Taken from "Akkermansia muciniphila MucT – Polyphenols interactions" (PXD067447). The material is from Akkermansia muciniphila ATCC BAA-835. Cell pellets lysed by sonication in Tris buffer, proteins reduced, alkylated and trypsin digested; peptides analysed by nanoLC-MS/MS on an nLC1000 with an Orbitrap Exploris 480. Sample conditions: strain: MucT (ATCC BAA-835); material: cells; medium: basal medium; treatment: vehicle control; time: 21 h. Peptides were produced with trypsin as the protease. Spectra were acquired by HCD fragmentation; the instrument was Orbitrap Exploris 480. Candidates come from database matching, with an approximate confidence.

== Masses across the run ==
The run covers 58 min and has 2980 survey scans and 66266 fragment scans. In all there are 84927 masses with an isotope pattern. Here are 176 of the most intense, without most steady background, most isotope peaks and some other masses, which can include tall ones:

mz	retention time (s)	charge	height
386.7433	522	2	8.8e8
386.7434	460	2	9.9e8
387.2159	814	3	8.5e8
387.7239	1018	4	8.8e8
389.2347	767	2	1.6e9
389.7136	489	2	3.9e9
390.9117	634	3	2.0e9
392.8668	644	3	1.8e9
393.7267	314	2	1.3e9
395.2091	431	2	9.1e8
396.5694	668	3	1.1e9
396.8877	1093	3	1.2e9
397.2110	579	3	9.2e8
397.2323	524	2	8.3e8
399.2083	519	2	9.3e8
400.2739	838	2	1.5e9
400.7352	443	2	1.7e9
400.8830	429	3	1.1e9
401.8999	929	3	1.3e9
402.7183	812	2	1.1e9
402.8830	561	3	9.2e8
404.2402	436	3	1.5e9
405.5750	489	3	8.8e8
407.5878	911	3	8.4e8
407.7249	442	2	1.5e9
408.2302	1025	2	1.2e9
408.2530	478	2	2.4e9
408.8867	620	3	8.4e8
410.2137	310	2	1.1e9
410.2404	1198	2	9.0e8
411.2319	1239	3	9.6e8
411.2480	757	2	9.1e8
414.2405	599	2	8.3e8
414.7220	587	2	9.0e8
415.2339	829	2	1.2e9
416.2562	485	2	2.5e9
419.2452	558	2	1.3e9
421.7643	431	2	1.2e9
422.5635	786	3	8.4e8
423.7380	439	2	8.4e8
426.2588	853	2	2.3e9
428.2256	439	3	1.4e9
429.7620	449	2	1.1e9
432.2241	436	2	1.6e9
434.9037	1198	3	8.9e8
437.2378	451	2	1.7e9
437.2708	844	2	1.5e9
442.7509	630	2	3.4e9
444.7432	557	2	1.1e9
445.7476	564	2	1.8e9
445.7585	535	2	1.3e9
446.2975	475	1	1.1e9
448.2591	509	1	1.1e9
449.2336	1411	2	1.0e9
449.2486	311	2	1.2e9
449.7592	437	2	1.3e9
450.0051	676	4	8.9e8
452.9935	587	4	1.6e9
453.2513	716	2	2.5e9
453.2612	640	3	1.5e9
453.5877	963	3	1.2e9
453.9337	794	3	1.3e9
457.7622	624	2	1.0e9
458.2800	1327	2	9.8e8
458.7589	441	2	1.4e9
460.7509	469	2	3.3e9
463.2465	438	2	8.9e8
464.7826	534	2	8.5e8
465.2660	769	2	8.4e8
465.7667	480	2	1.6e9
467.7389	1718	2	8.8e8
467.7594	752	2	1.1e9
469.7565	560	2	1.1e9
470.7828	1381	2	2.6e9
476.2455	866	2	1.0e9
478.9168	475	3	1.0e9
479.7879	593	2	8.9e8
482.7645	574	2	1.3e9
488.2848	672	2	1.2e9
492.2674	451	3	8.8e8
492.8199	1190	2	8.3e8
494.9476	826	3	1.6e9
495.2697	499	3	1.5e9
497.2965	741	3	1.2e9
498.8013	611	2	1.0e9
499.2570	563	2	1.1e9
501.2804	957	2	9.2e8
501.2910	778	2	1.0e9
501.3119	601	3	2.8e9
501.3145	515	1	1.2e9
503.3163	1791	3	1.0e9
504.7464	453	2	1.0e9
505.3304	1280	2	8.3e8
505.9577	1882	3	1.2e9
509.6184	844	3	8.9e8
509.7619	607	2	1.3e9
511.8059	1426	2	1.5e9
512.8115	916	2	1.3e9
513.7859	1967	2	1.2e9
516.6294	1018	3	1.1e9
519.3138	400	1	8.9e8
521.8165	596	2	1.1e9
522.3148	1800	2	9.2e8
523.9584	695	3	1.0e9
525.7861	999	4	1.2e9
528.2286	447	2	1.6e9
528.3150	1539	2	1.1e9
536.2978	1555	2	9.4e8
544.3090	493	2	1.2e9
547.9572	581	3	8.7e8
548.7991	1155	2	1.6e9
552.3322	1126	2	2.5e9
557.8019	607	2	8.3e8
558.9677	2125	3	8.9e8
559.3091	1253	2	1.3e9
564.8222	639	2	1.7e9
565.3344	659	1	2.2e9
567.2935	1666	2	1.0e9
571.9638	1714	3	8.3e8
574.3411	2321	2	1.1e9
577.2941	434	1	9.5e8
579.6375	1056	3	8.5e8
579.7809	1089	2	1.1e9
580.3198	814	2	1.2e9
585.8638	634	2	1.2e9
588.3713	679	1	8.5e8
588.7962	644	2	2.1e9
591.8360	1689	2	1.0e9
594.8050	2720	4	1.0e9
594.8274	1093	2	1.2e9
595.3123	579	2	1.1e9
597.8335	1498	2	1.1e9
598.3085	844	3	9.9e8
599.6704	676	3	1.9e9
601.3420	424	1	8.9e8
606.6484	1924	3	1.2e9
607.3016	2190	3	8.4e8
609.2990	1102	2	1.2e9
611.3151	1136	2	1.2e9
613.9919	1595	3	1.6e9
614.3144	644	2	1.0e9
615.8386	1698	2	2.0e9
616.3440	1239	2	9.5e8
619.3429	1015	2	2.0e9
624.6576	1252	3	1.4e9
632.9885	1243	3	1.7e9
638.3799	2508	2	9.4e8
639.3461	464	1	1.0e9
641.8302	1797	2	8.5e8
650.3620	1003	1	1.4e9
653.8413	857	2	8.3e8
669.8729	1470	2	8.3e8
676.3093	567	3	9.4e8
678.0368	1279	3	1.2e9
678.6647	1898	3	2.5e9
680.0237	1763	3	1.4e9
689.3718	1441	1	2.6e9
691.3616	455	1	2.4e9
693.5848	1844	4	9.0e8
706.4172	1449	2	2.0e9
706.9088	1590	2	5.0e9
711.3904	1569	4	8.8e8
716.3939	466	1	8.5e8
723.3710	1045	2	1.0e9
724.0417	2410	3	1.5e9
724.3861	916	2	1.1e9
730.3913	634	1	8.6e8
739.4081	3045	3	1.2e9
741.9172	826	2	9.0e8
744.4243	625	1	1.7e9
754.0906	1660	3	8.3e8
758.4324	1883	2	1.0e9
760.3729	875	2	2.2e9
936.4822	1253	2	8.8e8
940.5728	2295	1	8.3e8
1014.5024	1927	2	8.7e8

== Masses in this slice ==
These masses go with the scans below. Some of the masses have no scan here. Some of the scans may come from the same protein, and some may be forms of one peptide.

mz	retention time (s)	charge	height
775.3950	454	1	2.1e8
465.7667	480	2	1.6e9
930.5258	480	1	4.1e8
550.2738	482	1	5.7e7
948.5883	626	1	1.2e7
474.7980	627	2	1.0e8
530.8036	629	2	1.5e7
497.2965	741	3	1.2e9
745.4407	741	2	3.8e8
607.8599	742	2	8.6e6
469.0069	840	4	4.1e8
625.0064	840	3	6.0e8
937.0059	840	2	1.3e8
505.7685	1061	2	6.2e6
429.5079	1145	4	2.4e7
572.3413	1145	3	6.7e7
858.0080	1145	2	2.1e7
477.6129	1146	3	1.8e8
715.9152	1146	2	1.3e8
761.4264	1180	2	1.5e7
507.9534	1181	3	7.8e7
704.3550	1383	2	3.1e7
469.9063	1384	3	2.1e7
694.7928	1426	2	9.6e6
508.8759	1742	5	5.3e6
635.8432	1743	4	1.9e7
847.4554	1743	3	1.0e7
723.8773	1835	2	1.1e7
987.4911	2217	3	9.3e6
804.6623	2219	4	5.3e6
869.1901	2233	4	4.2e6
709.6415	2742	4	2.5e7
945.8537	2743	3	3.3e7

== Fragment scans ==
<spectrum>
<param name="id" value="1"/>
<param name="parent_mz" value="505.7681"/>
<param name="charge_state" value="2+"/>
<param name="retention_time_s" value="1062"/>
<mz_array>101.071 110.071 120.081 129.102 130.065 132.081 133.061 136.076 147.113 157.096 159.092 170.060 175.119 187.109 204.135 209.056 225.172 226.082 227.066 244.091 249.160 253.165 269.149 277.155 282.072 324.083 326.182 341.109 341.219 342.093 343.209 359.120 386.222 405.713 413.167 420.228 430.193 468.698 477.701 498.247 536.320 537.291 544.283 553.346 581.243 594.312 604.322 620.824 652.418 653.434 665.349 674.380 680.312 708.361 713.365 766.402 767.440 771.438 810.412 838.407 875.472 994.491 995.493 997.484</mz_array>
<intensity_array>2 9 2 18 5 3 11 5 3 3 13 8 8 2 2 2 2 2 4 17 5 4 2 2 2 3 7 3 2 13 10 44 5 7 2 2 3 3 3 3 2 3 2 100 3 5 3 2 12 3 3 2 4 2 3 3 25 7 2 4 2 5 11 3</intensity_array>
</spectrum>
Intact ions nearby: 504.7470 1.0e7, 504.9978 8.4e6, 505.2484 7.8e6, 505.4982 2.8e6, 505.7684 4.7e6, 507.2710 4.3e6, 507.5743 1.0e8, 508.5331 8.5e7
Matches: {"DQDVPIPAR": "99%"}
Protein: Histone family protein DNA-binding protein (Amuc_0281, B2UMR7)
Annotation:
553.346 y5
359.120 b3
767.440 y7
244.091 b2
342.093 b3-NH3
652.418 y6
343.209 y3
175.119 y1
326.182 y3-NH3
227.066 b2-NH3
341.109 b3-H2O
226.082 b2-H2O
101.071 imm(Q)
536.320 y5-NH3

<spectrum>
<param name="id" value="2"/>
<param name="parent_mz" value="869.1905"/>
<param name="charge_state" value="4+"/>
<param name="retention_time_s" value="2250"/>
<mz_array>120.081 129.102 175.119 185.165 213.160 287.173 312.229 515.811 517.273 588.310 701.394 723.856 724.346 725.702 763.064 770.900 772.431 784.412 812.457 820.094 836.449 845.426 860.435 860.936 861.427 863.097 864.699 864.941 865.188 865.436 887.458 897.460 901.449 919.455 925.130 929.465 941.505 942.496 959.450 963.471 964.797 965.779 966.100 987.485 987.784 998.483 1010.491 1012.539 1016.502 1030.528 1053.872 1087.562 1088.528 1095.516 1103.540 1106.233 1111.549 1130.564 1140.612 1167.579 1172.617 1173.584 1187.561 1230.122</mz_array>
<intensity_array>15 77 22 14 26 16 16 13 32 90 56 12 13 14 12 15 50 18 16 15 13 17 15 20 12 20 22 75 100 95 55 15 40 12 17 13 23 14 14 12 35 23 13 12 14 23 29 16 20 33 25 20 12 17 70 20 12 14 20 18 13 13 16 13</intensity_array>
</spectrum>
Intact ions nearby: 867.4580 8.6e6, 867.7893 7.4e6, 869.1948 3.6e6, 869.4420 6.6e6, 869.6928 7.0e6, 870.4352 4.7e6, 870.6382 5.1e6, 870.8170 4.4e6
Matches: {"GTGVAKNLAEAQKWYERAAELGNEDALANVER": "99%"}
Protein: Sel1 domain protein repeat-containing protein (Amuc_2163, B2UPU2)
Annotation:
865.188 p-NH3^4 M+1
865.436 b16-NH3^2
588.310 y5
864.941 p-NH3^4
1103.540 y19^2
701.394 y6
887.458 y8
772.431 y7
901.449 b25^3
517.273 y4
1010.491 y18^2
1053.872 y28^3
998.483 y9-H2O
941.505 b10
864.699 p-H2O^4
175.119 y1
1016.502 y9
1140.612 b12
863.097 b24^3
1087.562 b20^2
1167.579 y20^2
925.130 b26^3
1187.561 y11
1012.539 b11
812.457 b9
820.094 b23^3
1130.564 y10
1172.617 b22^2
987.485 y26^3
763.064 b21^3

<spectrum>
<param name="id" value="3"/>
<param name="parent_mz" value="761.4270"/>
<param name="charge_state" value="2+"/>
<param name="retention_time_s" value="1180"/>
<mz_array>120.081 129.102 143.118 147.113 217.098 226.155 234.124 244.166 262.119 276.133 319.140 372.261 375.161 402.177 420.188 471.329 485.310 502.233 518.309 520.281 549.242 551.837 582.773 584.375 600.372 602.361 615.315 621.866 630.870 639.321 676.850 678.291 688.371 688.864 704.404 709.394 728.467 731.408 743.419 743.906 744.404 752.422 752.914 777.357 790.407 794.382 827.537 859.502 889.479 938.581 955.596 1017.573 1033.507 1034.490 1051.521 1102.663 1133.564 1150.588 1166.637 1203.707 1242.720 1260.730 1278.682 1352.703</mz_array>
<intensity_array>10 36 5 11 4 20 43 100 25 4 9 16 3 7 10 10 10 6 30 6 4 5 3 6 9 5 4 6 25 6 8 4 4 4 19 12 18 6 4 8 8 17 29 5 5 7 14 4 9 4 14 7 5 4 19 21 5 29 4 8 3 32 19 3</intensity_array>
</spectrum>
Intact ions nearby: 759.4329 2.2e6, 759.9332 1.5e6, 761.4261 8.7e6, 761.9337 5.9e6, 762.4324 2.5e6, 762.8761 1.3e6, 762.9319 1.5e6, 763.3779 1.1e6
Matches: {"NFGTFQVKEVKPK": "99%"}
Protein: Histone family protein DNA-binding protein (Amuc_0281, B2UMR7)
Annotation:
244.166 y2
234.124 a2
129.102 y1-H2O
1260.730 y11
752.914 p-NH3^2
1150.588 b10
262.119 b2
630.870 y11^2
1102.663 y9
226.155 y2-H2O
1051.521 b9
1278.682 b11
704.404 y12^2
728.467 y6
752.422 p-H2O^2
372.261 y3
827.537 y7
955.596 y8
147.113 y1
120.081 imm(F)
485.310 internal-KEVK
471.329 y4
420.188 b4
600.372 y5
319.140 b3
1203.707 y10
402.177 b4-H2O
794.382 b7
621.866 y11-H2O^2
1133.564 b10-NH3
551.837 y9^2
602.361 y10^2
1033.507 b9-H2O
777.357 b7-NH3
276.133 internal-FQ
688.371 b12^2
678.291 b6-NH3
549.242 b5-H2O
1034.490 b9-NH3
1242.720 y11-H2O

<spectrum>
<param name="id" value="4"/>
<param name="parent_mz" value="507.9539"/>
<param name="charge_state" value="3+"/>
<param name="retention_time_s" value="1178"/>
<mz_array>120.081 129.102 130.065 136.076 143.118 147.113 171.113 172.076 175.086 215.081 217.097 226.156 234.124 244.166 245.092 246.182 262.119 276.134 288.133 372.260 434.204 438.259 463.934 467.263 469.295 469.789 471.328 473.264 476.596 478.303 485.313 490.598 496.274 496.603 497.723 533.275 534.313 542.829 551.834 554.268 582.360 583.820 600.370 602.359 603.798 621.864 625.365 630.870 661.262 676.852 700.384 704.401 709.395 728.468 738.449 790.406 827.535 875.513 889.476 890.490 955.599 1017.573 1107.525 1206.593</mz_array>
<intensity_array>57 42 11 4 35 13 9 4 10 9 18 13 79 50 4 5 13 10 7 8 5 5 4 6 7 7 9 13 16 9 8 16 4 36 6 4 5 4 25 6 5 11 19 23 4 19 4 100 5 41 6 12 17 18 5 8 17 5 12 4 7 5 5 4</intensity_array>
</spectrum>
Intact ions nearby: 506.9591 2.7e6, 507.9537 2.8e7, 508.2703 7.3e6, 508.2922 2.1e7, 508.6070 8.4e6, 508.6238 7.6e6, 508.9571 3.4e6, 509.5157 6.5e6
The same neutral mass as scan 3, in a different charge state and at about the same time. The peaks in common include that scan's y5, y6, y7, y8, y9^2, y10^2, y11^2 and y12^2.
Matches: {"NFGTFQVKEVKPK": "99%"}
Protein: Histone family protein DNA-binding protein (Amuc_0281, B2UMR7)
Annotation:
630.870 y11^2
234.124 a2
120.081 imm(F)
244.166 y2
129.102 y1-H2O
551.834 y9^2
602.359 y10^2
621.864 y11-H2O^2
600.370 y5
728.468 y6
827.535 y7
147.113 y1
226.156 y2-H2O
262.119 b2
704.401 y12^2
276.134 internal-FQ
471.328 y4
478.303 y8^2
372.260 y3
469.295 y8-H2O^2
469.789 y8-NH3^2
955.599 y8
434.204 internal-GTFQ
582.360 y5-H2O
245.092 b2-NH3
542.829 y9-H2O^2

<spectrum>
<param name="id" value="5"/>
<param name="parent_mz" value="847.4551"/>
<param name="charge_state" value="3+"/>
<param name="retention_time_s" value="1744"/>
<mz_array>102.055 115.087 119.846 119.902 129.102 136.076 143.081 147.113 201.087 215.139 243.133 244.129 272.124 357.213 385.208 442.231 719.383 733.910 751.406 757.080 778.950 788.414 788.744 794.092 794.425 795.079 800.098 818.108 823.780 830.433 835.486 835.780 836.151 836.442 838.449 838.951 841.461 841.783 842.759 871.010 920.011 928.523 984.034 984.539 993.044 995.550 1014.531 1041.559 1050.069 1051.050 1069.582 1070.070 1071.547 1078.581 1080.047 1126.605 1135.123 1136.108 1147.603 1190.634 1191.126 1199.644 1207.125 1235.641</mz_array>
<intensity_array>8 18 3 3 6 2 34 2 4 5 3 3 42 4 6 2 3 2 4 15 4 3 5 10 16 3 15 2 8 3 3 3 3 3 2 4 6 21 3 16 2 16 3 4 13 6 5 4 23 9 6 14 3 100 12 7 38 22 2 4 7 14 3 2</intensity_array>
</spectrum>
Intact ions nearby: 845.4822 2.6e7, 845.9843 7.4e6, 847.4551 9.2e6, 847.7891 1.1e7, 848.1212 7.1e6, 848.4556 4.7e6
Matches: {"AAELGNEDALANVERVREKLNTK": "90%"}
Protein: Sel1 domain protein repeat-containing protein (Amuc_2163, B2UPU2)
Annotation:
1078.581 y19^2
272.124 b3
1135.123 y20^2
143.081 b2
1050.069 y18^2
841.783 p-NH3^3
115.087 a2
871.010 y15^2
928.523 y16^2
800.098 y21^3
757.080 y20^3
1199.644 y21^2
1070.070 y19-NH3^2
993.044 y17^2
823.780 y22^3
102.055 imm(E)
1126.605 y20-NH3^2
1191.126 y21-NH3^2
841.461 p-H2O^3
129.102 y1-H2O
385.208 b4
1069.582 y19-H2O^2
215.139 internal-EL-CO
201.087 internal-AE
1190.634 y21-H2O^2
357.213 a4
1041.559 y18-NH3^2
984.539 y17-NH3^2
778.950 y13^2
835.486 y14^2
244.129 a3
984.034 y17-H2O^2
243.133 internal-EL
442.231 b5
147.113 y1
920.011 y16-NH3^2

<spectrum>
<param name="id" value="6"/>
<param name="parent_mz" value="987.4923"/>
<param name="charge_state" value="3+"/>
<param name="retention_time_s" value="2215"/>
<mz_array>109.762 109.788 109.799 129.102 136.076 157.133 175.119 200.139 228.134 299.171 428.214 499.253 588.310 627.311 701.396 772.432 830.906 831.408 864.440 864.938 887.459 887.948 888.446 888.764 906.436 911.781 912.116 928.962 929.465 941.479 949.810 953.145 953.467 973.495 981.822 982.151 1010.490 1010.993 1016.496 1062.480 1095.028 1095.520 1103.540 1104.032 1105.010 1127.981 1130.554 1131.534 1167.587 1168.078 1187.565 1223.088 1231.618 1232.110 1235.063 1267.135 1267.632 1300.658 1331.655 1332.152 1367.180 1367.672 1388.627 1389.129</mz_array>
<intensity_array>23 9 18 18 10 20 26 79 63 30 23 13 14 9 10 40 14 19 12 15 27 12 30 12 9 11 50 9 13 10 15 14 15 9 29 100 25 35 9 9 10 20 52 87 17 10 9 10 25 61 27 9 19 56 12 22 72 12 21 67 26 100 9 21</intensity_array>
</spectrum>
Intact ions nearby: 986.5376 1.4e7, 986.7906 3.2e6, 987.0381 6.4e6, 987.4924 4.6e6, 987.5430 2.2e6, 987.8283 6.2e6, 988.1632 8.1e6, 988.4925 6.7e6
Compared with scan 2, this peptide measures about 513.28 Da lighter. Shared peaks include scan 2's y7, y8, y9, y10, y11, y18^2, y19^2 and y20^2. Shifted by that mass, divided by the ion's charge: that scan's b9 to 299.171 (b3 here), b11 to 499.253 (b5 here), b20^2 to 830.906 (b14^2 here).
Matches: {"NLAEAQKWYERAAELGNEDALANVER": "99%"}
Protein: Sel1 domain protein repeat-containing protein (Amuc_2163, B2UPU2)
Annotation:
982.151 p-NH3^3 M+1
200.139 a2
228.134 b2
1103.540 y19^2
772.432 y7
1010.993 y18^2 M+1
299.171 b3
981.822 p-NH3^3
1187.565 y11
887.459 y8
175.119 y1
1367.180 y24^2
1010.490 y18^2
1167.587 y20^2
428.214 b4
1267.135 y22^2
1331.655 y23^2
1095.520 b19^2 M+1
831.408 b14^2 M+1
1231.618 y21^2
864.938 y16^2 M+1
588.310 y5
830.906 b14^2
499.253 b5
929.465 y17^2 M+1
1300.658 y12
864.440 y16^2
911.781 y24^3
941.479 b8
1095.028 b19^2
136.076 imm(Y)
701.396 y6
928.962 y17^2
1223.088 y21-NH3^2
627.311 b6
1130.554 y10
1016.496 y9

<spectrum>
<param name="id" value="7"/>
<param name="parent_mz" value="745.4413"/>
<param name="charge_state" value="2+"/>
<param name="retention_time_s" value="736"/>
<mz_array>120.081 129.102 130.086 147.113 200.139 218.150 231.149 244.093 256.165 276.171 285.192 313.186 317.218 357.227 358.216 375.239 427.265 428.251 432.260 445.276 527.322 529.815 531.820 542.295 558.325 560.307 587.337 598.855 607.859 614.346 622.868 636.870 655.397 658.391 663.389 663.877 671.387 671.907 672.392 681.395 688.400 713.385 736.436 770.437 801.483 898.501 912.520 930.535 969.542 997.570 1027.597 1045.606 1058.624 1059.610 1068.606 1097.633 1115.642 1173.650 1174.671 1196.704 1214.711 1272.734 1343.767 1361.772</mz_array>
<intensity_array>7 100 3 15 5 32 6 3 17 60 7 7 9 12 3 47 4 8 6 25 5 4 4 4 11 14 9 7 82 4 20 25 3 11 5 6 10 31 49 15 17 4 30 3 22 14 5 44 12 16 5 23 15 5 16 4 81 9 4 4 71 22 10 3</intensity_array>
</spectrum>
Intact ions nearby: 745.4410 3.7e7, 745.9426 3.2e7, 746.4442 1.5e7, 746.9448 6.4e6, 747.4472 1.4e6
Matches: {"FKVGKELKDQVAK": "99%"}
Protein: Histone family protein DNA-binding protein (Amuc_0281, B2UMR7)
Annotation:
129.102 y1-H2O
607.859 y11^2
1115.642 y10
1214.711 y11
276.171 b2
672.392 b12^2
375.239 b3
930.535 y8
218.150 y2
671.907 y12^2
736.436 p-H2O^2
445.276 y4
636.870 b11^2
1045.606 b9
1272.734 b11
801.483 y7
688.400 y6
1058.624 y9
147.113 y1
560.307 y5
357.227 b3-H2O
558.325 y10^2
671.387 b6-H2O
1343.767 b12
317.218 y3
587.337 b10^2
428.251 y4-NH3
598.855 y11-H2O^2
120.081 imm(F)
285.192 internal-KVG
432.260 b4
663.877 b12-NH3^2
912.520 y8-H2O
200.139 y2-H2O
1027.597 b9-H2O
663.389 b12-H2O^2
529.815 y9^2
1097.633 y10-H2O
1196.704 y11-H2O
542.295 y5-H2O
427.265 y4-H2O
358.216 b3-NH3
130.086 y1-NH3
244.093 internal-DQ

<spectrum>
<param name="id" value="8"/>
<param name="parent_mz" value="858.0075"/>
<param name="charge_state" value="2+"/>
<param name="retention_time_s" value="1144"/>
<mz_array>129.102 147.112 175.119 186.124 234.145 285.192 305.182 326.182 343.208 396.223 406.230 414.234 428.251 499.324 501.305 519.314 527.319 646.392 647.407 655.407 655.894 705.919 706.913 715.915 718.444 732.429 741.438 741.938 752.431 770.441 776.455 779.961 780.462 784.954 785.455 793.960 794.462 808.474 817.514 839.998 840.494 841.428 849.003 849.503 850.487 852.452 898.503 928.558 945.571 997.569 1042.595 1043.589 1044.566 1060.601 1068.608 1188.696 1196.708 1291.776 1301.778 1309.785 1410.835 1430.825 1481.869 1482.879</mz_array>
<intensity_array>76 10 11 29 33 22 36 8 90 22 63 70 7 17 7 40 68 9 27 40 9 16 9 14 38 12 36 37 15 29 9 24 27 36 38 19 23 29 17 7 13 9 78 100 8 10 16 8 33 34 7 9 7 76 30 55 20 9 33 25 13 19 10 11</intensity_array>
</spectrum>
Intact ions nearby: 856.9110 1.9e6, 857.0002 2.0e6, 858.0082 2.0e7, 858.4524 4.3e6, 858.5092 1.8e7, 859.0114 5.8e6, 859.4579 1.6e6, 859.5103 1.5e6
Matches: {"VGKELKDQVAKLTASK": "99%"}
Protein: Histone family protein DNA-binding protein (Amuc_0281, B2UMR7)
Annotation:
849.503 p-H2O^2 M+1
849.003 p-H2O^2
129.102 a2
1060.601 y10
414.234 b4
527.319 b5
406.230 y4
1188.696 y11
519.314 y5
655.407 b6
785.455 b15^2 M+1
718.444 y7
741.938 b14^2 M+1
741.438 b14^2
305.182 y3
784.954 b15^2
997.569 b9
1301.778 y12
945.571 y9
234.145 y2
1068.608 b10
770.441 b7
808.474 y15^2
186.124 internal-GK
647.407 y6
780.462 y14^2 M+1
1309.785 b12
779.961 y14^2
285.192 b3
396.223 b4-H2O
1196.708 b11
1430.825 y13
817.514 y8
499.324 a5
898.503 b8
705.919 b13^2
752.431 b7-H2O
715.915 y13^2
1410.835 b13
732.429 b14-H2O^2
1482.879 b14 M+1
147.112 y1
1481.869 b14
1291.776 b12-H2O
646.392 b12-H2O^2
706.913 y13-H2O^2
501.305 y5-H2O
1042.595 y10-H2O
428.251 internal-GKEL

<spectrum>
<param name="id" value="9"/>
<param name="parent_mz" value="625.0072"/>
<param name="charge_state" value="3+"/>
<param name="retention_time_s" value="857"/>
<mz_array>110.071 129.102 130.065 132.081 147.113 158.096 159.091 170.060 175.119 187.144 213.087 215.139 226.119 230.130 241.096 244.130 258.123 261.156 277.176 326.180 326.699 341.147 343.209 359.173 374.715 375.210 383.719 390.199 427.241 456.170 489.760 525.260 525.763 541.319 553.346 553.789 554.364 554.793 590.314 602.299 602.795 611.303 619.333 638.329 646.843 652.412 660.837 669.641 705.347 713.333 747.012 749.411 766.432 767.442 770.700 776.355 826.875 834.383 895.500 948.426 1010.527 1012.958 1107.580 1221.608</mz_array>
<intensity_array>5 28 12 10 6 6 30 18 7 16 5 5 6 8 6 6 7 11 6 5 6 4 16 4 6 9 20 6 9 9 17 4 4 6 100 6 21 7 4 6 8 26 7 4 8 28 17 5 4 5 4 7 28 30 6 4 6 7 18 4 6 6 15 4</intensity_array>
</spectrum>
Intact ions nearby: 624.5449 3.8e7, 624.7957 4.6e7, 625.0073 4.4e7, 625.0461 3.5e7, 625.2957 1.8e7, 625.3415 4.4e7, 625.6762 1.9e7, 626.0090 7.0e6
Compared with scan 1, the neutral mass is about 862.48 Da heavier. Recurring here: that scan's y1, y3, y5, y6 and y7. Moved by the same mass: that scan's b3 to 1221.608 (b11 here).
Matches: {"VGRNPKNPDQDVPIPAR": "99%"}
Protein: Histone family protein DNA-binding protein (Amuc_0281, B2UMR7)
Annotation:
553.346 y5
767.442 y7
652.412 y6
766.432 b7
129.102 a2
611.303 b11^2
383.719 b7^2
895.500 y8
660.837 b12^2
489.760 b9^2
343.209 y3
1107.580 y10
375.210 b7-NH3^2
456.170 internal-PDQD
427.241 b4
602.795 b11-NH3^2
619.333 p-NH3^3
175.119 y1
749.411 b7-NH3
374.715 b7-H2O^2
1010.527 y9
326.699 b6^2
553.789 b10^2
277.176 y5^2
602.299 b11-H2O^2
326.180 y3-NH3
213.087 internal-PD
1221.608 b11
341.147 internal-PDQ
Likely also present: WATIEDKTSGQNDSKEDTVENK, 4+, precursor 624.54. Ions: y1 147.113, b2 258.123, y2 261.156, b3 359.173, y3 390.199, y5 590.314, y6 705.347, y7 834.383

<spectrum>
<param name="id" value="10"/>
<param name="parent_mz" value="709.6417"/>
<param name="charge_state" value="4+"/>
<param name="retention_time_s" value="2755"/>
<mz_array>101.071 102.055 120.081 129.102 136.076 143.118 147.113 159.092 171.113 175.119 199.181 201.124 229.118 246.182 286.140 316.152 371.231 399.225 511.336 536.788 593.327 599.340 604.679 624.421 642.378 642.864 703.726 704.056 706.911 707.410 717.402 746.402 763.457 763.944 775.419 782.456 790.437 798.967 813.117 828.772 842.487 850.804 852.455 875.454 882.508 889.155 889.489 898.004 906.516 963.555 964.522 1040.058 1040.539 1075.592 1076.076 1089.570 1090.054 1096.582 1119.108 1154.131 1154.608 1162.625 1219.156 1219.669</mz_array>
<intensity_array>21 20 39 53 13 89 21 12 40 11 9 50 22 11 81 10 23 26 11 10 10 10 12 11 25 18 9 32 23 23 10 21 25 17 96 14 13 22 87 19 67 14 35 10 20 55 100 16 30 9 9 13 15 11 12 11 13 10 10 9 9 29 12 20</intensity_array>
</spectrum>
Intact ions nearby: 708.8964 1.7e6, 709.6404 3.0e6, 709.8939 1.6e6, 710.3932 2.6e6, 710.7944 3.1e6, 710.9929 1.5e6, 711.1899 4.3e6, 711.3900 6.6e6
Matches: {"AVDIISSTLAEGDRVVIRNFGTFQVK": "90%"}
Protein: Histone family protein DNA-binding protein (Amuc_0281, B2UMR7)
Annotation:
889.489 y24^3 M+1
775.419 y21^3
143.118 a2
813.117 y22^3
286.140 b3
889.155 y24^3
129.102 y1-H2O
201.124 internal-IS
171.113 b2
120.081 imm(F)
1162.625 y21^2
399.225 b4
371.231 a4
229.118 internal-DI
746.402 y20^3
101.071 imm(Q)
147.113 y1
102.055 imm(E)
882.508 b9-H2O
850.804 y23^3
782.456 y13^2
1219.156 y22^2
246.182 y2
1075.592 y19^2
1119.108 y20^2
1096.582 y9
717.402 y19^3
599.340 b6

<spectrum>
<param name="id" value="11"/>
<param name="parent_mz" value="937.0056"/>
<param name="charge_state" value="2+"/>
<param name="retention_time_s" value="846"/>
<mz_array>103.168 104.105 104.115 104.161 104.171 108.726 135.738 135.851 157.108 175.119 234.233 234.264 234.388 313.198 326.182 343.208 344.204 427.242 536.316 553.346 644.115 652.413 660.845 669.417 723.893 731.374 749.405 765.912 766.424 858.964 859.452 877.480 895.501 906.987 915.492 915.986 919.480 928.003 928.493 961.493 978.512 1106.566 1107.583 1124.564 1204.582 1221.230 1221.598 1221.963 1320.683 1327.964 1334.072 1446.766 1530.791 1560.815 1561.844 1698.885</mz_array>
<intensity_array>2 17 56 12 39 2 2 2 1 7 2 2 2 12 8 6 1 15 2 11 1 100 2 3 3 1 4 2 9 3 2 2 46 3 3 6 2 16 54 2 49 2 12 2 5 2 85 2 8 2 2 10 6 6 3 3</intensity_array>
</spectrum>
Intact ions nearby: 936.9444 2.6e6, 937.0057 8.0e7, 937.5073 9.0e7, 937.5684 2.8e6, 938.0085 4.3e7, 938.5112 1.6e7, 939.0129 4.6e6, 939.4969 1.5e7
Same neutral mass as scan 9, at another charge and at about the same time. Shared peaks include scan 9's b11, b12^2, y1, y3, y5, y6, y8 and y10.
Matches: {"VGRNPKNPDQDVPIPAR": "99%"}
Protein: Histone family protein DNA-binding protein (Amuc_0281, B2UMR7)
Annotation:
652.413 y6
1221.598 b11
928.493 p-NH3^2
978.512 b9
895.501 y8
928.003 p-H2O^2
427.242 b4
1107.583 y10
313.198 b3
553.346 y5
1446.766 y13
766.424 b7
326.182 y3-NH3
1320.683 b12
175.119 y1
343.208 y3
1530.791 b14
1560.815 y14
1204.582 b11-NH3
749.405 b7-NH3
858.964 y15^2
1698.885 b16
723.893 y13^2
660.845 b12^2
536.316 y5-NH3
1106.566 b10
961.493 b9-NH3
765.912 b14^2
877.480 y8-H2O
157.108 y1-H2O

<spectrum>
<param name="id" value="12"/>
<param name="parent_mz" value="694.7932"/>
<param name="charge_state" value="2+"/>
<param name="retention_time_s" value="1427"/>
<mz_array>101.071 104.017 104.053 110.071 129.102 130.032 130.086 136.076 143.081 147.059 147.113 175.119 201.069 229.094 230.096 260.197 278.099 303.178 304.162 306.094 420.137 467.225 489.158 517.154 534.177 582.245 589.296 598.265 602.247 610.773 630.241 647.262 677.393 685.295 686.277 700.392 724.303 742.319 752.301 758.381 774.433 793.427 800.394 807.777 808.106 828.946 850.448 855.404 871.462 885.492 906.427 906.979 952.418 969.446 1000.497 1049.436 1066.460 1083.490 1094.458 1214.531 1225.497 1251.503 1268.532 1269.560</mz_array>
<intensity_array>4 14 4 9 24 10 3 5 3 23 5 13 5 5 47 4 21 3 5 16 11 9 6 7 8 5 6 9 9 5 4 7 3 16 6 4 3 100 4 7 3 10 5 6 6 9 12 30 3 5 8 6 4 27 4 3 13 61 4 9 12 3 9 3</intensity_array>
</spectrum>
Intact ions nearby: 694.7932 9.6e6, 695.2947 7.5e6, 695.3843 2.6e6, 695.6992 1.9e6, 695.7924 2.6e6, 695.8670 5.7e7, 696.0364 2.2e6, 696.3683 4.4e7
Matches: {"C[+71.0371]MNNLGSMYER": "90%"}
Protein: Sel1 domain protein repeat-containing protein (Amuc_2163, B2UPU2)
Annotation:
742.319 y6
1083.490 y9
855.404 y7
969.446 y8
147.059 a1
278.099 a2
685.295 y5
306.094 b2
175.119 y1
1066.460 y9-NH3
420.137 b3
467.225 y3
1214.531 y10
598.265 y4
534.177 b4
647.262 b5
517.154 b4-NH3
686.277 p-NH3^2
304.162 y2
136.076 imm(Y)
229.094 internal-NN
952.418 y8-NH3
104.053 imm(M)
630.241 b5-NH3
724.303 y6-H2O

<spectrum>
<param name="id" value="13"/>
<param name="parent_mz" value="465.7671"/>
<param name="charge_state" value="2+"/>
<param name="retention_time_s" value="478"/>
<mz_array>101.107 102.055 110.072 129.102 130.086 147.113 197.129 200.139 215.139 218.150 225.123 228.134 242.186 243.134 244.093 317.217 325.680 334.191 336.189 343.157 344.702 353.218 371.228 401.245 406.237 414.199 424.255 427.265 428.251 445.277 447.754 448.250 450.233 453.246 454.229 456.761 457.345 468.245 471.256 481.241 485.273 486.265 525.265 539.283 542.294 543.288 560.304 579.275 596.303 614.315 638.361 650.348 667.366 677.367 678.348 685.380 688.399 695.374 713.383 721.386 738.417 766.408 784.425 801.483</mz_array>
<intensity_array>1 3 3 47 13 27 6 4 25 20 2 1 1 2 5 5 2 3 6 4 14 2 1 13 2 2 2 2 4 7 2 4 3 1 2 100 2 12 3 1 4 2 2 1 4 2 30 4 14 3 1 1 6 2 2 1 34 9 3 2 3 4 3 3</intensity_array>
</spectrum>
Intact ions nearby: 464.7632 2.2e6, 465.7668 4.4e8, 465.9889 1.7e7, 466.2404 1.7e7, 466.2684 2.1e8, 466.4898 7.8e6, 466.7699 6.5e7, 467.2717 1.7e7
Relative to scan 7, this peptide measures about 559.35 Da lighter. The peaks in common include scan 7's y1, y2, y3, y4, y5, y6 and y7. Moved by the same mass: that scan's b11 to 713.383 (b6 here), b12 to 784.425 (b7 here).
Matches: {"ELKDQVAK": "99%"}
Protein: Histone family protein DNA-binding protein (Amuc_0281, B2UMR7)
Annotation:
456.761 p-H2O^2
129.102 y1-H2O
688.399 y6
560.304 y5
147.113 y1
215.139 a2
218.150 y2
344.702 y6^2
596.303 b5-H2O
130.086 y1-NH3
401.245 y7^2
468.245 b4-H2O
695.374 b6-H2O
445.277 y4
336.189 y6-NH3^2
244.093 internal-DQ
317.217 y3
542.294 y5-H2O
485.273 internal-LKDQ
428.251 y4-NH3
200.139 y2-H2O
766.408 b7-H2O
784.425 b7
614.315 b5
471.256 internal-KDQV
102.055 a1
713.383 b6
801.483 y7
414.199 internal-DQVA
353.218 b3-H2O
225.123 b2-H2O
243.134 b2
427.265 y4-H2O
242.186 internal-LK
101.107 imm(K)
371.228 b3
228.134 internal-QV

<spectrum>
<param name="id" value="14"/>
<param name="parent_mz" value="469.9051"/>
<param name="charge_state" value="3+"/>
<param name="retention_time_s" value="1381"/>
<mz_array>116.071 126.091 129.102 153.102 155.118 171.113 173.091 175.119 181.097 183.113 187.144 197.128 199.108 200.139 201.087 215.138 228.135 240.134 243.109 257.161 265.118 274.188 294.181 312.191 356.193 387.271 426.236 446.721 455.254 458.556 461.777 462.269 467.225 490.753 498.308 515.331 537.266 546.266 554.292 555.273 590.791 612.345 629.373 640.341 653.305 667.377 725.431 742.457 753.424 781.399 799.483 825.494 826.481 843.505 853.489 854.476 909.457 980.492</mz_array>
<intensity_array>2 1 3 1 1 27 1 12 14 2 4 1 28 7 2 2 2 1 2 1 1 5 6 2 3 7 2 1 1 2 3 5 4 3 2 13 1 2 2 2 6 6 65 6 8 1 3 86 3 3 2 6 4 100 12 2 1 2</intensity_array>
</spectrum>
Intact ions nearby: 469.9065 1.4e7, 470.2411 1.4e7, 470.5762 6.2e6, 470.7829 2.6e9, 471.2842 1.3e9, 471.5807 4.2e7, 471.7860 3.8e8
Relative to scan 6, this peptide measures about 1552.76 Da lighter. Shared peaks include that scan's b2 and y1. Moved by the same mass, divided by the ion's charge: that scan's y22^2 to 490.753 (y7^2 here), y23^2 to 555.273 (y8^2 here), y24^2 to 590.791 (y9^2 here).
Matches: {"NLAEAQKWYER": "90%"}
Protein: Sel1 domain protein repeat-containing protein (Amuc_2163, B2UPU2)
Annotation:
175.119 y1
653.305 y4
200.139 a2
590.791 y9^2
467.225 y3
781.399 y5
490.753 y7^2
546.266 y8-H2O^2
555.273 y8^2
228.135 b2
980.492 y7
446.721 y6-NH3^2
909.457 y6
Likely also present: PTINQLVR, 2+, precursor 470.78. Ions: b2 199.108, y2 274.188, b3 312.191, y3 387.271, b4 426.236, y4 515.331, b5 554.292, y5 629.373, b6 667.377, y6 742.457, y7 843.505

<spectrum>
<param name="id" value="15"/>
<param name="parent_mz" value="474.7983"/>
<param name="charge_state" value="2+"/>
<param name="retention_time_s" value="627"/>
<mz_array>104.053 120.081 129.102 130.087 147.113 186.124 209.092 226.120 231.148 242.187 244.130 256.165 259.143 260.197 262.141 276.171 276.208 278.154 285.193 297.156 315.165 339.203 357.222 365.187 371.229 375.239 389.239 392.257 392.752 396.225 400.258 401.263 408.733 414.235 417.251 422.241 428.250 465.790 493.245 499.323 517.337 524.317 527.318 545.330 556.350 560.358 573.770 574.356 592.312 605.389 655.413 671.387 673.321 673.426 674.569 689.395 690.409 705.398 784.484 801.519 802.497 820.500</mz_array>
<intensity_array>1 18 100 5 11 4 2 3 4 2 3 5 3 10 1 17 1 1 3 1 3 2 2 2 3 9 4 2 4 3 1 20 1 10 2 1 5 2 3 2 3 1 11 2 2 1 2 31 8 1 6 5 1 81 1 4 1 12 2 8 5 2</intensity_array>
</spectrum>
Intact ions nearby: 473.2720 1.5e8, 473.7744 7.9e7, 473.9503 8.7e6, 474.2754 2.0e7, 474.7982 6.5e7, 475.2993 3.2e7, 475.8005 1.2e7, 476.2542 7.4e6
Against scan 7, the neutral mass is about 541.29 Da lighter. The peaks in common include scan 7's b2, b3 and y1. Moved by the same mass: scan 7's y7 to 260.197 (y2 here), y8 to 389.239 (y3 here), y9 to 517.337 (y4 here), y10 to 574.356 (y5 here), y11 to 673.426 (y6 here).
Matches: {"FKVGKELK": "99%"}
Protein: Histone family protein DNA-binding protein (Amuc_0281, B2UMR7)
Annotation:
129.102 y1-H2O
673.426 y6
574.356 y5
401.263 y7^2
120.081 imm(F)
276.171 b2
147.113 y1
260.197 y2
414.235 internal-VGKE
375.239 b3
801.519 y7
655.413 y6-H2O
130.087 y1-NH3
428.250 internal-GKEL
671.387 b6-H2O
389.239 y3
392.752 y7-NH3^2
186.124 internal-GK
689.395 b6
371.229 y3-H2O
285.193 internal-KVG
259.143 b2-NH3
517.337 y4
315.165 internal-GKE
392.257 y7-H2O^2
499.323 y4-H2O
556.350 y5-H2O
465.790 p-H2O^2
242.187 y2-H2O
297.156 internal-GKE-H2O
560.358 b5
Likely also present: DKLVQSMK, 2+, precursor 474.76. Ions: b2 244.130, y2 278.154, y3 365.187, y4 493.245, y5 592.312, y6 705.398

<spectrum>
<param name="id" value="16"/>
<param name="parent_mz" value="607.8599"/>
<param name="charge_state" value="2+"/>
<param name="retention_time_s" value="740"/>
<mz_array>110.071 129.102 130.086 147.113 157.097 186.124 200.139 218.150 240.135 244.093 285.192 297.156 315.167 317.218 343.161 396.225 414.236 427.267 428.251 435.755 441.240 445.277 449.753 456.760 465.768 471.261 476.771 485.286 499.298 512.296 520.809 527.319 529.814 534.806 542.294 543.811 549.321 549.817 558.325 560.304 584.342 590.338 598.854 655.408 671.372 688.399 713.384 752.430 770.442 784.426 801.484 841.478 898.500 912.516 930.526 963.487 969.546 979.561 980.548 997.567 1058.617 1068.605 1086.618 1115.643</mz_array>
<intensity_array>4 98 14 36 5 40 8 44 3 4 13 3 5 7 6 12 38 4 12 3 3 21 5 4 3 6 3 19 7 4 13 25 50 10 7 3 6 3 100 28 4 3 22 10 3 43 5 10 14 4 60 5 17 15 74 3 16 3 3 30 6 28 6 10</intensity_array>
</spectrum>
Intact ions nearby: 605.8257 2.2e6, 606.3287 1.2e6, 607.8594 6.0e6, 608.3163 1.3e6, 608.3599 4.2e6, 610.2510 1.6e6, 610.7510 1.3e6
Compared with scan 7, the neutral mass is about 275.16 Da lighter. Recurring here: that scan's y5, y6, y7, y8, y9, y9^2, y10 and y10^2. Moved by the same mass, divided by the ion's charge: that scan's b4 to 157.097 (b2 here), b9 to 770.442 (b7 here), b10^2 to 449.753 (b8^2 here), b11 to 997.567 (b9 here), b12 to 1068.605 (b10 here).
Matches: {"VGKELKDQVAK": "99%"}
Protein: Histone family protein DNA-binding protein (Amuc_0281, B2UMR7)
Annotation:
558.325 y10^2
129.102 a2
930.526 y8
801.484 y7
529.814 y9^2
218.150 y2
688.399 y6
186.124 internal-GK
414.236 b4
147.113 y1
997.567 b9
1068.605 b10
560.304 y5
527.319 b5
598.854 p-H2O^2
445.277 y4
898.500 b8
912.516 y8-H2O
130.086 y1-NH3
770.442 b7
285.192 b3
520.809 y9-H2O^2
396.225 b4-H2O
428.251 y4-NH3
655.408 b6
534.806 b10^2
1115.643 y10
752.430 b7-H2O
200.139 y2-H2O
317.218 y3
542.294 y5-H2O
1058.617 y9
343.161 internal-DQV
549.321 y10-H2O^2
449.753 b8^2
157.097 b2
315.167 internal-GKE
456.760 y8-H2O^2
244.093 internal-DQ
427.267 y4-H2O
549.817 y10-NH3^2
441.240 b8-NH3^2
465.768 y8^2
980.548 b9-NH3
979.561 b9-H2O
297.156 internal-GKE-H2O
671.372 y6-NH3

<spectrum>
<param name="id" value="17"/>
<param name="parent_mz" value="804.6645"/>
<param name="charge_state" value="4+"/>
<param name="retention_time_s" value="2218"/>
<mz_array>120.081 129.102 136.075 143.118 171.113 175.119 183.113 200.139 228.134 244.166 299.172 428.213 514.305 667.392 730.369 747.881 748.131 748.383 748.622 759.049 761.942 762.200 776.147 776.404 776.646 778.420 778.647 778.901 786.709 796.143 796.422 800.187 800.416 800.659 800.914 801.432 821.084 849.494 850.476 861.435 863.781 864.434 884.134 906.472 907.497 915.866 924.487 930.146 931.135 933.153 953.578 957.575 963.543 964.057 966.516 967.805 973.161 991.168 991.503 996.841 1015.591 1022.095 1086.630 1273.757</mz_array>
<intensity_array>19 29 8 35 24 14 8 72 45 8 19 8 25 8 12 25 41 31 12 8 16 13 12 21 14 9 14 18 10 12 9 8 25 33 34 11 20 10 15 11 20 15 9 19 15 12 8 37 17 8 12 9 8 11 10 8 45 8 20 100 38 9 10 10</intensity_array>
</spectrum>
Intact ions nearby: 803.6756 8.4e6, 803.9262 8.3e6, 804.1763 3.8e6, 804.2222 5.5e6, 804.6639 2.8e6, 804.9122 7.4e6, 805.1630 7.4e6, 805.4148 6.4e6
Compared with scan 6, this peptide measures about 255.17 Da heavier. Recurring here: scan 6's b2, b3, b4 and y1. Moved by the same mass, divided by the ion's charge: scan 6's y24^3 to 996.841 (y26^3 here).
Matches: {"NLAEAQKWYERAAELGNEDALANVERVR": "90%"}
Protein: Sel1 domain protein repeat-containing protein (Amuc_2163, B2UPU2)
Annotation:
996.841 y26^3
200.139 a2
973.161 y25^3
228.134 b2
748.131 y26^4 M+1
930.146 y24^3
748.383 y26^4 M+2
514.305 y9^2
747.881 y26^4
800.416 p-NH3^4
776.404 y27^4 M+1
863.781 y22^3
821.084 y21^3
299.172 b3
906.472 y23^3
175.119 y1
776.147 y27^4
778.420 y14^2
428.213 b4
759.049 y20^3
136.075 imm(Y)

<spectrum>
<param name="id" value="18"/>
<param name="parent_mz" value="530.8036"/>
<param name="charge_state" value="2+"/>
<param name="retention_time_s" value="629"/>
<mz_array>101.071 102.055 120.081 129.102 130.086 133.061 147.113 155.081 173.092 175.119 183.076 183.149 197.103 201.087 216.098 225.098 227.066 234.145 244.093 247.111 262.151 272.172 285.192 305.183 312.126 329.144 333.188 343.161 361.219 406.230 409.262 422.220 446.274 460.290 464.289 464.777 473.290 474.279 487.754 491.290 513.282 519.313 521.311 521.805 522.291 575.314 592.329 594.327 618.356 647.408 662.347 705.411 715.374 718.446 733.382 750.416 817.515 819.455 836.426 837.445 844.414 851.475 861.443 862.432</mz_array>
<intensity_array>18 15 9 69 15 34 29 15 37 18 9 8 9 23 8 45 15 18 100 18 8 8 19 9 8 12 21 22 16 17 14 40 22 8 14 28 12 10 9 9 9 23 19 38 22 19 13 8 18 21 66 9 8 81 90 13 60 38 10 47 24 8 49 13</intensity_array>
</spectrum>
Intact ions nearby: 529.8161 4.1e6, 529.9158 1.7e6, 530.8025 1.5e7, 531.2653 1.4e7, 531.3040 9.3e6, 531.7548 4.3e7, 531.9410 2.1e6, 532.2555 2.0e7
Against scan 8, this peptide measures about 654.41 Da lighter. The peaks in common include that scan's y1, y2, y3, y4, y5, y6, y7 and y8. Shifted by that mass: scan 8's b8 to 244.093 (b2 here), b9 to 343.161 (b3 here).
Matches: {"DQVAKLTASK": "99%"}
Protein: Histone family protein DNA-binding protein (Amuc_0281, B2UMR7)
Annotation:
244.093 b2
718.446 y7
129.102 y1-H2O
817.515 y8
147.113 y1
464.777 y9-NH3^2
519.313 y5
343.161 b3
522.291 p-NH3^2
647.408 y6
101.071 imm(Q)
234.145 y2
406.230 y4
227.066 b2-NH3
130.086 y1-NH3
464.289 y9-H2O^2
409.262 y8^2
473.290 y9^2
305.183 y3
216.098 a2
Likely also present: AEQASELASR, 2+, precursor 531.27. Ions: y1 175.119, b2 201.087, y2 262.151, b3 329.144, y3 333.188, y4 446.274, y5 575.314, y6 662.347, y7 733.382, y8 861.443

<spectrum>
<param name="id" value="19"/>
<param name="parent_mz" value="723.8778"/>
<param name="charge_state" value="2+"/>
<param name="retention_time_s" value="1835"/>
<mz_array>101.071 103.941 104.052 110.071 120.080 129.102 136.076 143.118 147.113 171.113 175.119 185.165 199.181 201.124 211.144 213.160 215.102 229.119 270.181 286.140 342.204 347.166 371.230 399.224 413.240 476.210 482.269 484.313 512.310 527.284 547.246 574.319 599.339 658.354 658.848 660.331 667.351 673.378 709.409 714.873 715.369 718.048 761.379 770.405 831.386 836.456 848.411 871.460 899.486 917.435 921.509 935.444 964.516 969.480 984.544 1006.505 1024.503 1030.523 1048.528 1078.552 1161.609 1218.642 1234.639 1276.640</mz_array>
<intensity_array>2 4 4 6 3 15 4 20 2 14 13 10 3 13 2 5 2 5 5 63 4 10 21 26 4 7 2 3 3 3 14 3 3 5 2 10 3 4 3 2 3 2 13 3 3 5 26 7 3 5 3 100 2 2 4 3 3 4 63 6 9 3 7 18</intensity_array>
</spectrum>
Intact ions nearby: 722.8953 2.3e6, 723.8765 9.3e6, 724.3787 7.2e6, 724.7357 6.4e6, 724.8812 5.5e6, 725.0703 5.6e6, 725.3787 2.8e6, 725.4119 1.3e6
Against scan 10, this peptide measures about 1388.80 Da lighter. Recurring here: that scan's b2, b3, b4 and b6.
Matches: {"AVDIISSTLAEGDR": "99%"}
Protein: Histone family protein DNA-binding protein (Amuc_0281, B2UMR7)
Annotation:
935.444 y9
286.140 b3
1048.528 y10
399.224 b4
848.411 y8
371.230 a4
143.118 a2
1276.640 y12
547.246 y5
171.113 b2
201.124 internal-IS
761.379 y7
175.119 y1
660.331 y6
347.166 y3
1161.609 y11
476.210 y4
917.435 y9-H2O
229.119 internal-DI
342.204 internal-DII
1030.523 y10-H2O
715.369 p-NH3^2
831.386 y8-NH3
512.310 b5
484.313 a5
599.339 b6
714.873 p-H2O^2
215.102 internal-VD

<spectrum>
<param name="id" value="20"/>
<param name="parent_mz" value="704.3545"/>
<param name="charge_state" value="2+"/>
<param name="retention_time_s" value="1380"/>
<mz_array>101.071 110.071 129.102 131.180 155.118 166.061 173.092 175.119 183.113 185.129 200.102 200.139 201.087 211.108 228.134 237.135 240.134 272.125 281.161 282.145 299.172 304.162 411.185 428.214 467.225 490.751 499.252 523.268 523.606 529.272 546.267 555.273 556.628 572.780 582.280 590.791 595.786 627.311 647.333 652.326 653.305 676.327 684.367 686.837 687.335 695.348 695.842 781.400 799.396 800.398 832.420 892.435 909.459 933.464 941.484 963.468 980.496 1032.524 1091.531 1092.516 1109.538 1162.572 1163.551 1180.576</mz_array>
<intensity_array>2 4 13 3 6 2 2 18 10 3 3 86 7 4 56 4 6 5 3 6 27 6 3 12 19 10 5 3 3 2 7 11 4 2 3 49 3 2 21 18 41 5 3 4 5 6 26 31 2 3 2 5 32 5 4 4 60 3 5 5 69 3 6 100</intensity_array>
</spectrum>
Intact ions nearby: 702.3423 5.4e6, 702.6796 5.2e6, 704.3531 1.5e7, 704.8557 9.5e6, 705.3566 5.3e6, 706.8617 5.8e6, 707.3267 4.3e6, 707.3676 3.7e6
Same neutral mass as scan 14, at another charge and at about the same time. Shared peaks include scan 14's y3, y4, y5, y6, y7, y7^2, y8^2 and y9^2.
Matches: {"NLAEAQKWYER": "99%"}
Protein: Sel1 domain protein repeat-containing protein (Amuc_2163, B2UPU2)
Annotation:
1180.576 y9
200.139 a2
1109.538 y8
980.496 y7
228.134 b2
590.791 y9^2
653.305 y4
909.459 y6
781.400 y5
299.172 b3
695.842 p-NH3^2
647.333 y10^2
467.225 y3
175.119 y1
428.214 b4
555.273 y8^2
490.751 y7^2
201.087 internal-AE
546.267 y8-H2O^2
304.162 y2
695.348 p-H2O^2
1163.551 y9-NH3
282.145 b3-NH3
499.252 b5
1092.516 y8-NH3
1091.531 y8-H2O
272.125 internal-AEA
892.435 y6-NH3
941.484 b8
963.468 y7-NH3
211.108 b2-NH3
582.280 y9-NH3^2
411.185 b4-NH3
1162.572 y9-H2O
281.161 b3-H2O
200.102 internal-AQ
185.129 internal-LA
627.311 b6
101.071 imm(Q)
173.092 internal-AE-CO

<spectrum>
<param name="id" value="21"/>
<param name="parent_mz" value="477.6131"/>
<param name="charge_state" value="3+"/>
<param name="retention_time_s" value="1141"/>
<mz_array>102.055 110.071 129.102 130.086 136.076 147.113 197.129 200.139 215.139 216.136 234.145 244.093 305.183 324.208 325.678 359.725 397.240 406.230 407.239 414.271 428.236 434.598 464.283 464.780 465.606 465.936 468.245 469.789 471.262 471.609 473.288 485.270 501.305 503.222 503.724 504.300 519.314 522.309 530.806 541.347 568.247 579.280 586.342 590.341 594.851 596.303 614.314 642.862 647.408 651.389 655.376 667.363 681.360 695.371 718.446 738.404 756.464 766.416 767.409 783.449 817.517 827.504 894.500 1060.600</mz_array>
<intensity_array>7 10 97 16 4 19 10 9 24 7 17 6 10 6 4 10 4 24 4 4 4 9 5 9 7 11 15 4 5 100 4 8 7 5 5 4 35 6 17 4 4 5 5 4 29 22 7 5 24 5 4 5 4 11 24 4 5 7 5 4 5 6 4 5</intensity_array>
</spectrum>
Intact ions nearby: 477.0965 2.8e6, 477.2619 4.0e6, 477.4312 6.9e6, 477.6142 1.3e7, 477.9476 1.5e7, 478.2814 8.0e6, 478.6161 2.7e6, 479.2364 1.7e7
Against scan 8, this peptide measures about 284.18 Da lighter. The peaks in common include scan 8's y2, y3, y4, y5, y6, y7, y8 and y10. Shifted by that mass, divided by the ion's charge: scan 8's b8 to 614.314 (b5 here), b15^2 to 642.862 (b12^2 here).
Matches: {"ELKDQVAKLTASK": "99%"}
Protein: Histone family protein DNA-binding protein (Amuc_0281, B2UMR7)
Annotation:
471.609 p-H2O^3
129.102 y1-H2O
519.314 y5
594.851 y11^2
406.230 y4
718.446 y7
215.139 a2
647.408 y6
596.303 b5-H2O
147.113 y1
530.806 y10^2
234.145 y2
130.086 y1-NH3
468.245 b4-H2O
695.371 b6-H2O
305.183 y3
359.725 y7^2
434.598 y12^3
200.139 internal-AK
464.780 y9-NH3^2
485.270 internal-LKDQ
766.416 b7-H2O
102.055 a1
501.305 y5-H2O
614.314 b5
216.136 y2-H2O
244.093 internal-DQ
324.208 y6^2
642.862 b12^2
817.517 y8
464.283 y9-H2O^2
1060.600 y10
586.342 y11-NH3^2
651.389 y12^2
590.341 b11-H2O^2
473.288 y9^2
414.271 internal-AKLT
504.300 b9-H2O^2
894.500 b8-H2O

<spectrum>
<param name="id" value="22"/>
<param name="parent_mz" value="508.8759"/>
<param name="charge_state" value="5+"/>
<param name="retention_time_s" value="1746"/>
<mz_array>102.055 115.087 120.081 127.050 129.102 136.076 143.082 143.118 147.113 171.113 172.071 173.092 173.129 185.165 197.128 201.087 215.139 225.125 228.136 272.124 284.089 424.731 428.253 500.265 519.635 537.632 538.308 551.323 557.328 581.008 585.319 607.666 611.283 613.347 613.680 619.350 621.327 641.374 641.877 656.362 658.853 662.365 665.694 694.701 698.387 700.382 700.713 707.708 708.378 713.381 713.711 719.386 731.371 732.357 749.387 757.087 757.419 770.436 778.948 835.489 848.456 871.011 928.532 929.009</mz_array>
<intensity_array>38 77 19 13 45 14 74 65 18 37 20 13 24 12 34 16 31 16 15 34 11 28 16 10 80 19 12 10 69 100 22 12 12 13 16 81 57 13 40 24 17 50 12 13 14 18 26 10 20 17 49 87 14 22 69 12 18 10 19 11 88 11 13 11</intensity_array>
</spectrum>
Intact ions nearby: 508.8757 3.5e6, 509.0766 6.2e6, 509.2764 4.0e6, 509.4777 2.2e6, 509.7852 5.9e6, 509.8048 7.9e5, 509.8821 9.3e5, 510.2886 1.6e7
Same neutral mass as scan 5, at another charge and at about the same time. The peaks in common include that scan's b2, b3, y1, y13^2, y14^2, y15^2 and y20^3.
Matches: {"AAELGNEDALANVERVREKLNTK": "90%"}
Protein: Sel1 domain protein repeat-containing protein (Amuc_2163, B2UPU2)
Annotation:
581.008 y15^3
719.386 y19^3
619.350 y16^3
519.635 y13^3
115.087 a2
143.082 b2
557.328 y14^3
143.118 internal-LG-CO
662.365 y17^3
129.102 y1-H2O
102.055 imm(E)
171.113 internal-LG
272.124 b3
700.713 y18^3 M+1
172.071 internal-GN
778.948 y13^2
757.419 y20^3 M+1
147.113 y1
700.382 y18^3
201.087 internal-AE
228.136 internal-LN
173.092 y3-NH3^2
757.087 y20^3
835.489 y14^2
871.011 y15^2
770.436 y13-NH3^2

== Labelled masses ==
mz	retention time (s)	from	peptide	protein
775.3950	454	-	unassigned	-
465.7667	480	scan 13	ELKDQVAK	Histone family protein DNA-binding protein (B2UMR7)
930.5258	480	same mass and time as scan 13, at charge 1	ELKDQVAK	Histone family protein DNA-binding protein (B2UMR7)
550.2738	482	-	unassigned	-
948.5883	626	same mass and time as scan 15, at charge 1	FKVGKELK	Histone family protein DNA-binding protein (B2UMR7)
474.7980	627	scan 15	FKVGKELK	Histone family protein DNA-binding protein (B2UMR7)
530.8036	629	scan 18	DQVAKLTASK	Histone family protein DNA-binding protein (B2UMR7)
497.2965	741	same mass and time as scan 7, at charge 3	FKVGKELKDQVAK	Histone family protein DNA-binding protein (B2UMR7)
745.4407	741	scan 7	FKVGKELKDQVAK	Histone family protein DNA-binding protein (B2UMR7)
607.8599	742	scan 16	VGKELKDQVAK	Histone family protein DNA-binding protein (B2UMR7)
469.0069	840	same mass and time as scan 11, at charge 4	VGRNPKNPDQDVPIPAR	Histone family protein DNA-binding protein (B2UMR7)
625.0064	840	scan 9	VGRNPKNPDQDVPIPAR	Histone family protein DNA-binding protein (B2UMR7)
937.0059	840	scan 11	VGRNPKNPDQDVPIPAR	Histone family protein DNA-binding protein (B2UMR7)
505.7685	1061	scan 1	DQDVPIPAR	Histone family protein DNA-binding protein (B2UMR7)
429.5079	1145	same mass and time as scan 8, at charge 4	VGKELKDQVAKLTASK	Histone family protein DNA-binding protein (B2UMR7)
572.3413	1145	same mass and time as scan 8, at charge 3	VGKELKDQVAKLTASK	Histone family protein DNA-binding protein (B2UMR7)
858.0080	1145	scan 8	VGKELKDQVAKLTASK	Histone family protein DNA-binding protein (B2UMR7)
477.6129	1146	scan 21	ELKDQVAKLTASK	Histone family protein DNA-binding protein (B2UMR7)
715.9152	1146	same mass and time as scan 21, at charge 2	ELKDQVAKLTASK	Histone family protein DNA-binding protein (B2UMR7)
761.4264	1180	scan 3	NFGTFQVKEVKPK	Histone family protein DNA-binding protein (B2UMR7)
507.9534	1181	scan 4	NFGTFQVKEVKPK	Histone family protein DNA-binding protein (B2UMR7)
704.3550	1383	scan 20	NLAEAQKWYER	Sel1 domain protein repeat-containing protein (B2UPU2)
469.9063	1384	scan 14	NLAEAQKWYER	Sel1 domain protein repeat-containing protein (B2UPU2)
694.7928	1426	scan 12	C[+71.0371]MNNLGSMYER	Sel1 domain protein repeat-containing protein (B2UPU2)
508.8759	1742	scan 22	AAELGNEDALANVERVREKLNTK	Sel1 domain protein repeat-containing protein (B2UPU2)
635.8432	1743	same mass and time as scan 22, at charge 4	AAELGNEDALANVERVREKLNTK	Sel1 domain protein repeat-containing protein (B2UPU2)
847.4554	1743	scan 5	AAELGNEDALANVERVREKLNTK	Sel1 domain protein repeat-containing protein (B2UPU2)
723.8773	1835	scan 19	AVDIISSTLAEGDR	Histone family protein DNA-binding protein (B2UMR7)
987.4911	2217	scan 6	NLAEAQKWYERAAELGNEDALANVER	Sel1 domain protein repeat-containing protein (B2UPU2)
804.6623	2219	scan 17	NLAEAQKWYERAAELGNEDALANVERVR	Sel1 domain protein repeat-containing protein (B2UPU2)
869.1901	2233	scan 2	GTGVAKNLAEAQKWYERAAELGNEDALANVER	Sel1 domain protein repeat-containing protein (B2UPU2)
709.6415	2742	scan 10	AVDIISSTLAEGDRVVIRNFGTFQVK	Histone family protein DNA-binding protein (B2UMR7)
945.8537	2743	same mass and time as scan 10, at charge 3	AVDIISSTLAEGDRVVIRNFGTFQVK	Histone family protein DNA-binding protein (B2UMR7)

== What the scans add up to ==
- Scans 1, 3, 4, 7, 8, 9, 10, 11, 13, 15, 16, 18, 19 and 21: 12 peptides of Histone family protein DNA-binding protein (Amuc_0281, B2UMR7). These scans cover residues 32-79 and 84-101 of its 101 residues.
- Scans 2, 5, 6, 12, 14, 17, 20 and 22: 6 peptides of Sel1 domain protein repeat-containing protein (Amuc_2163, B2UPU2). These scans cover residues 868-918 of its 920 residues.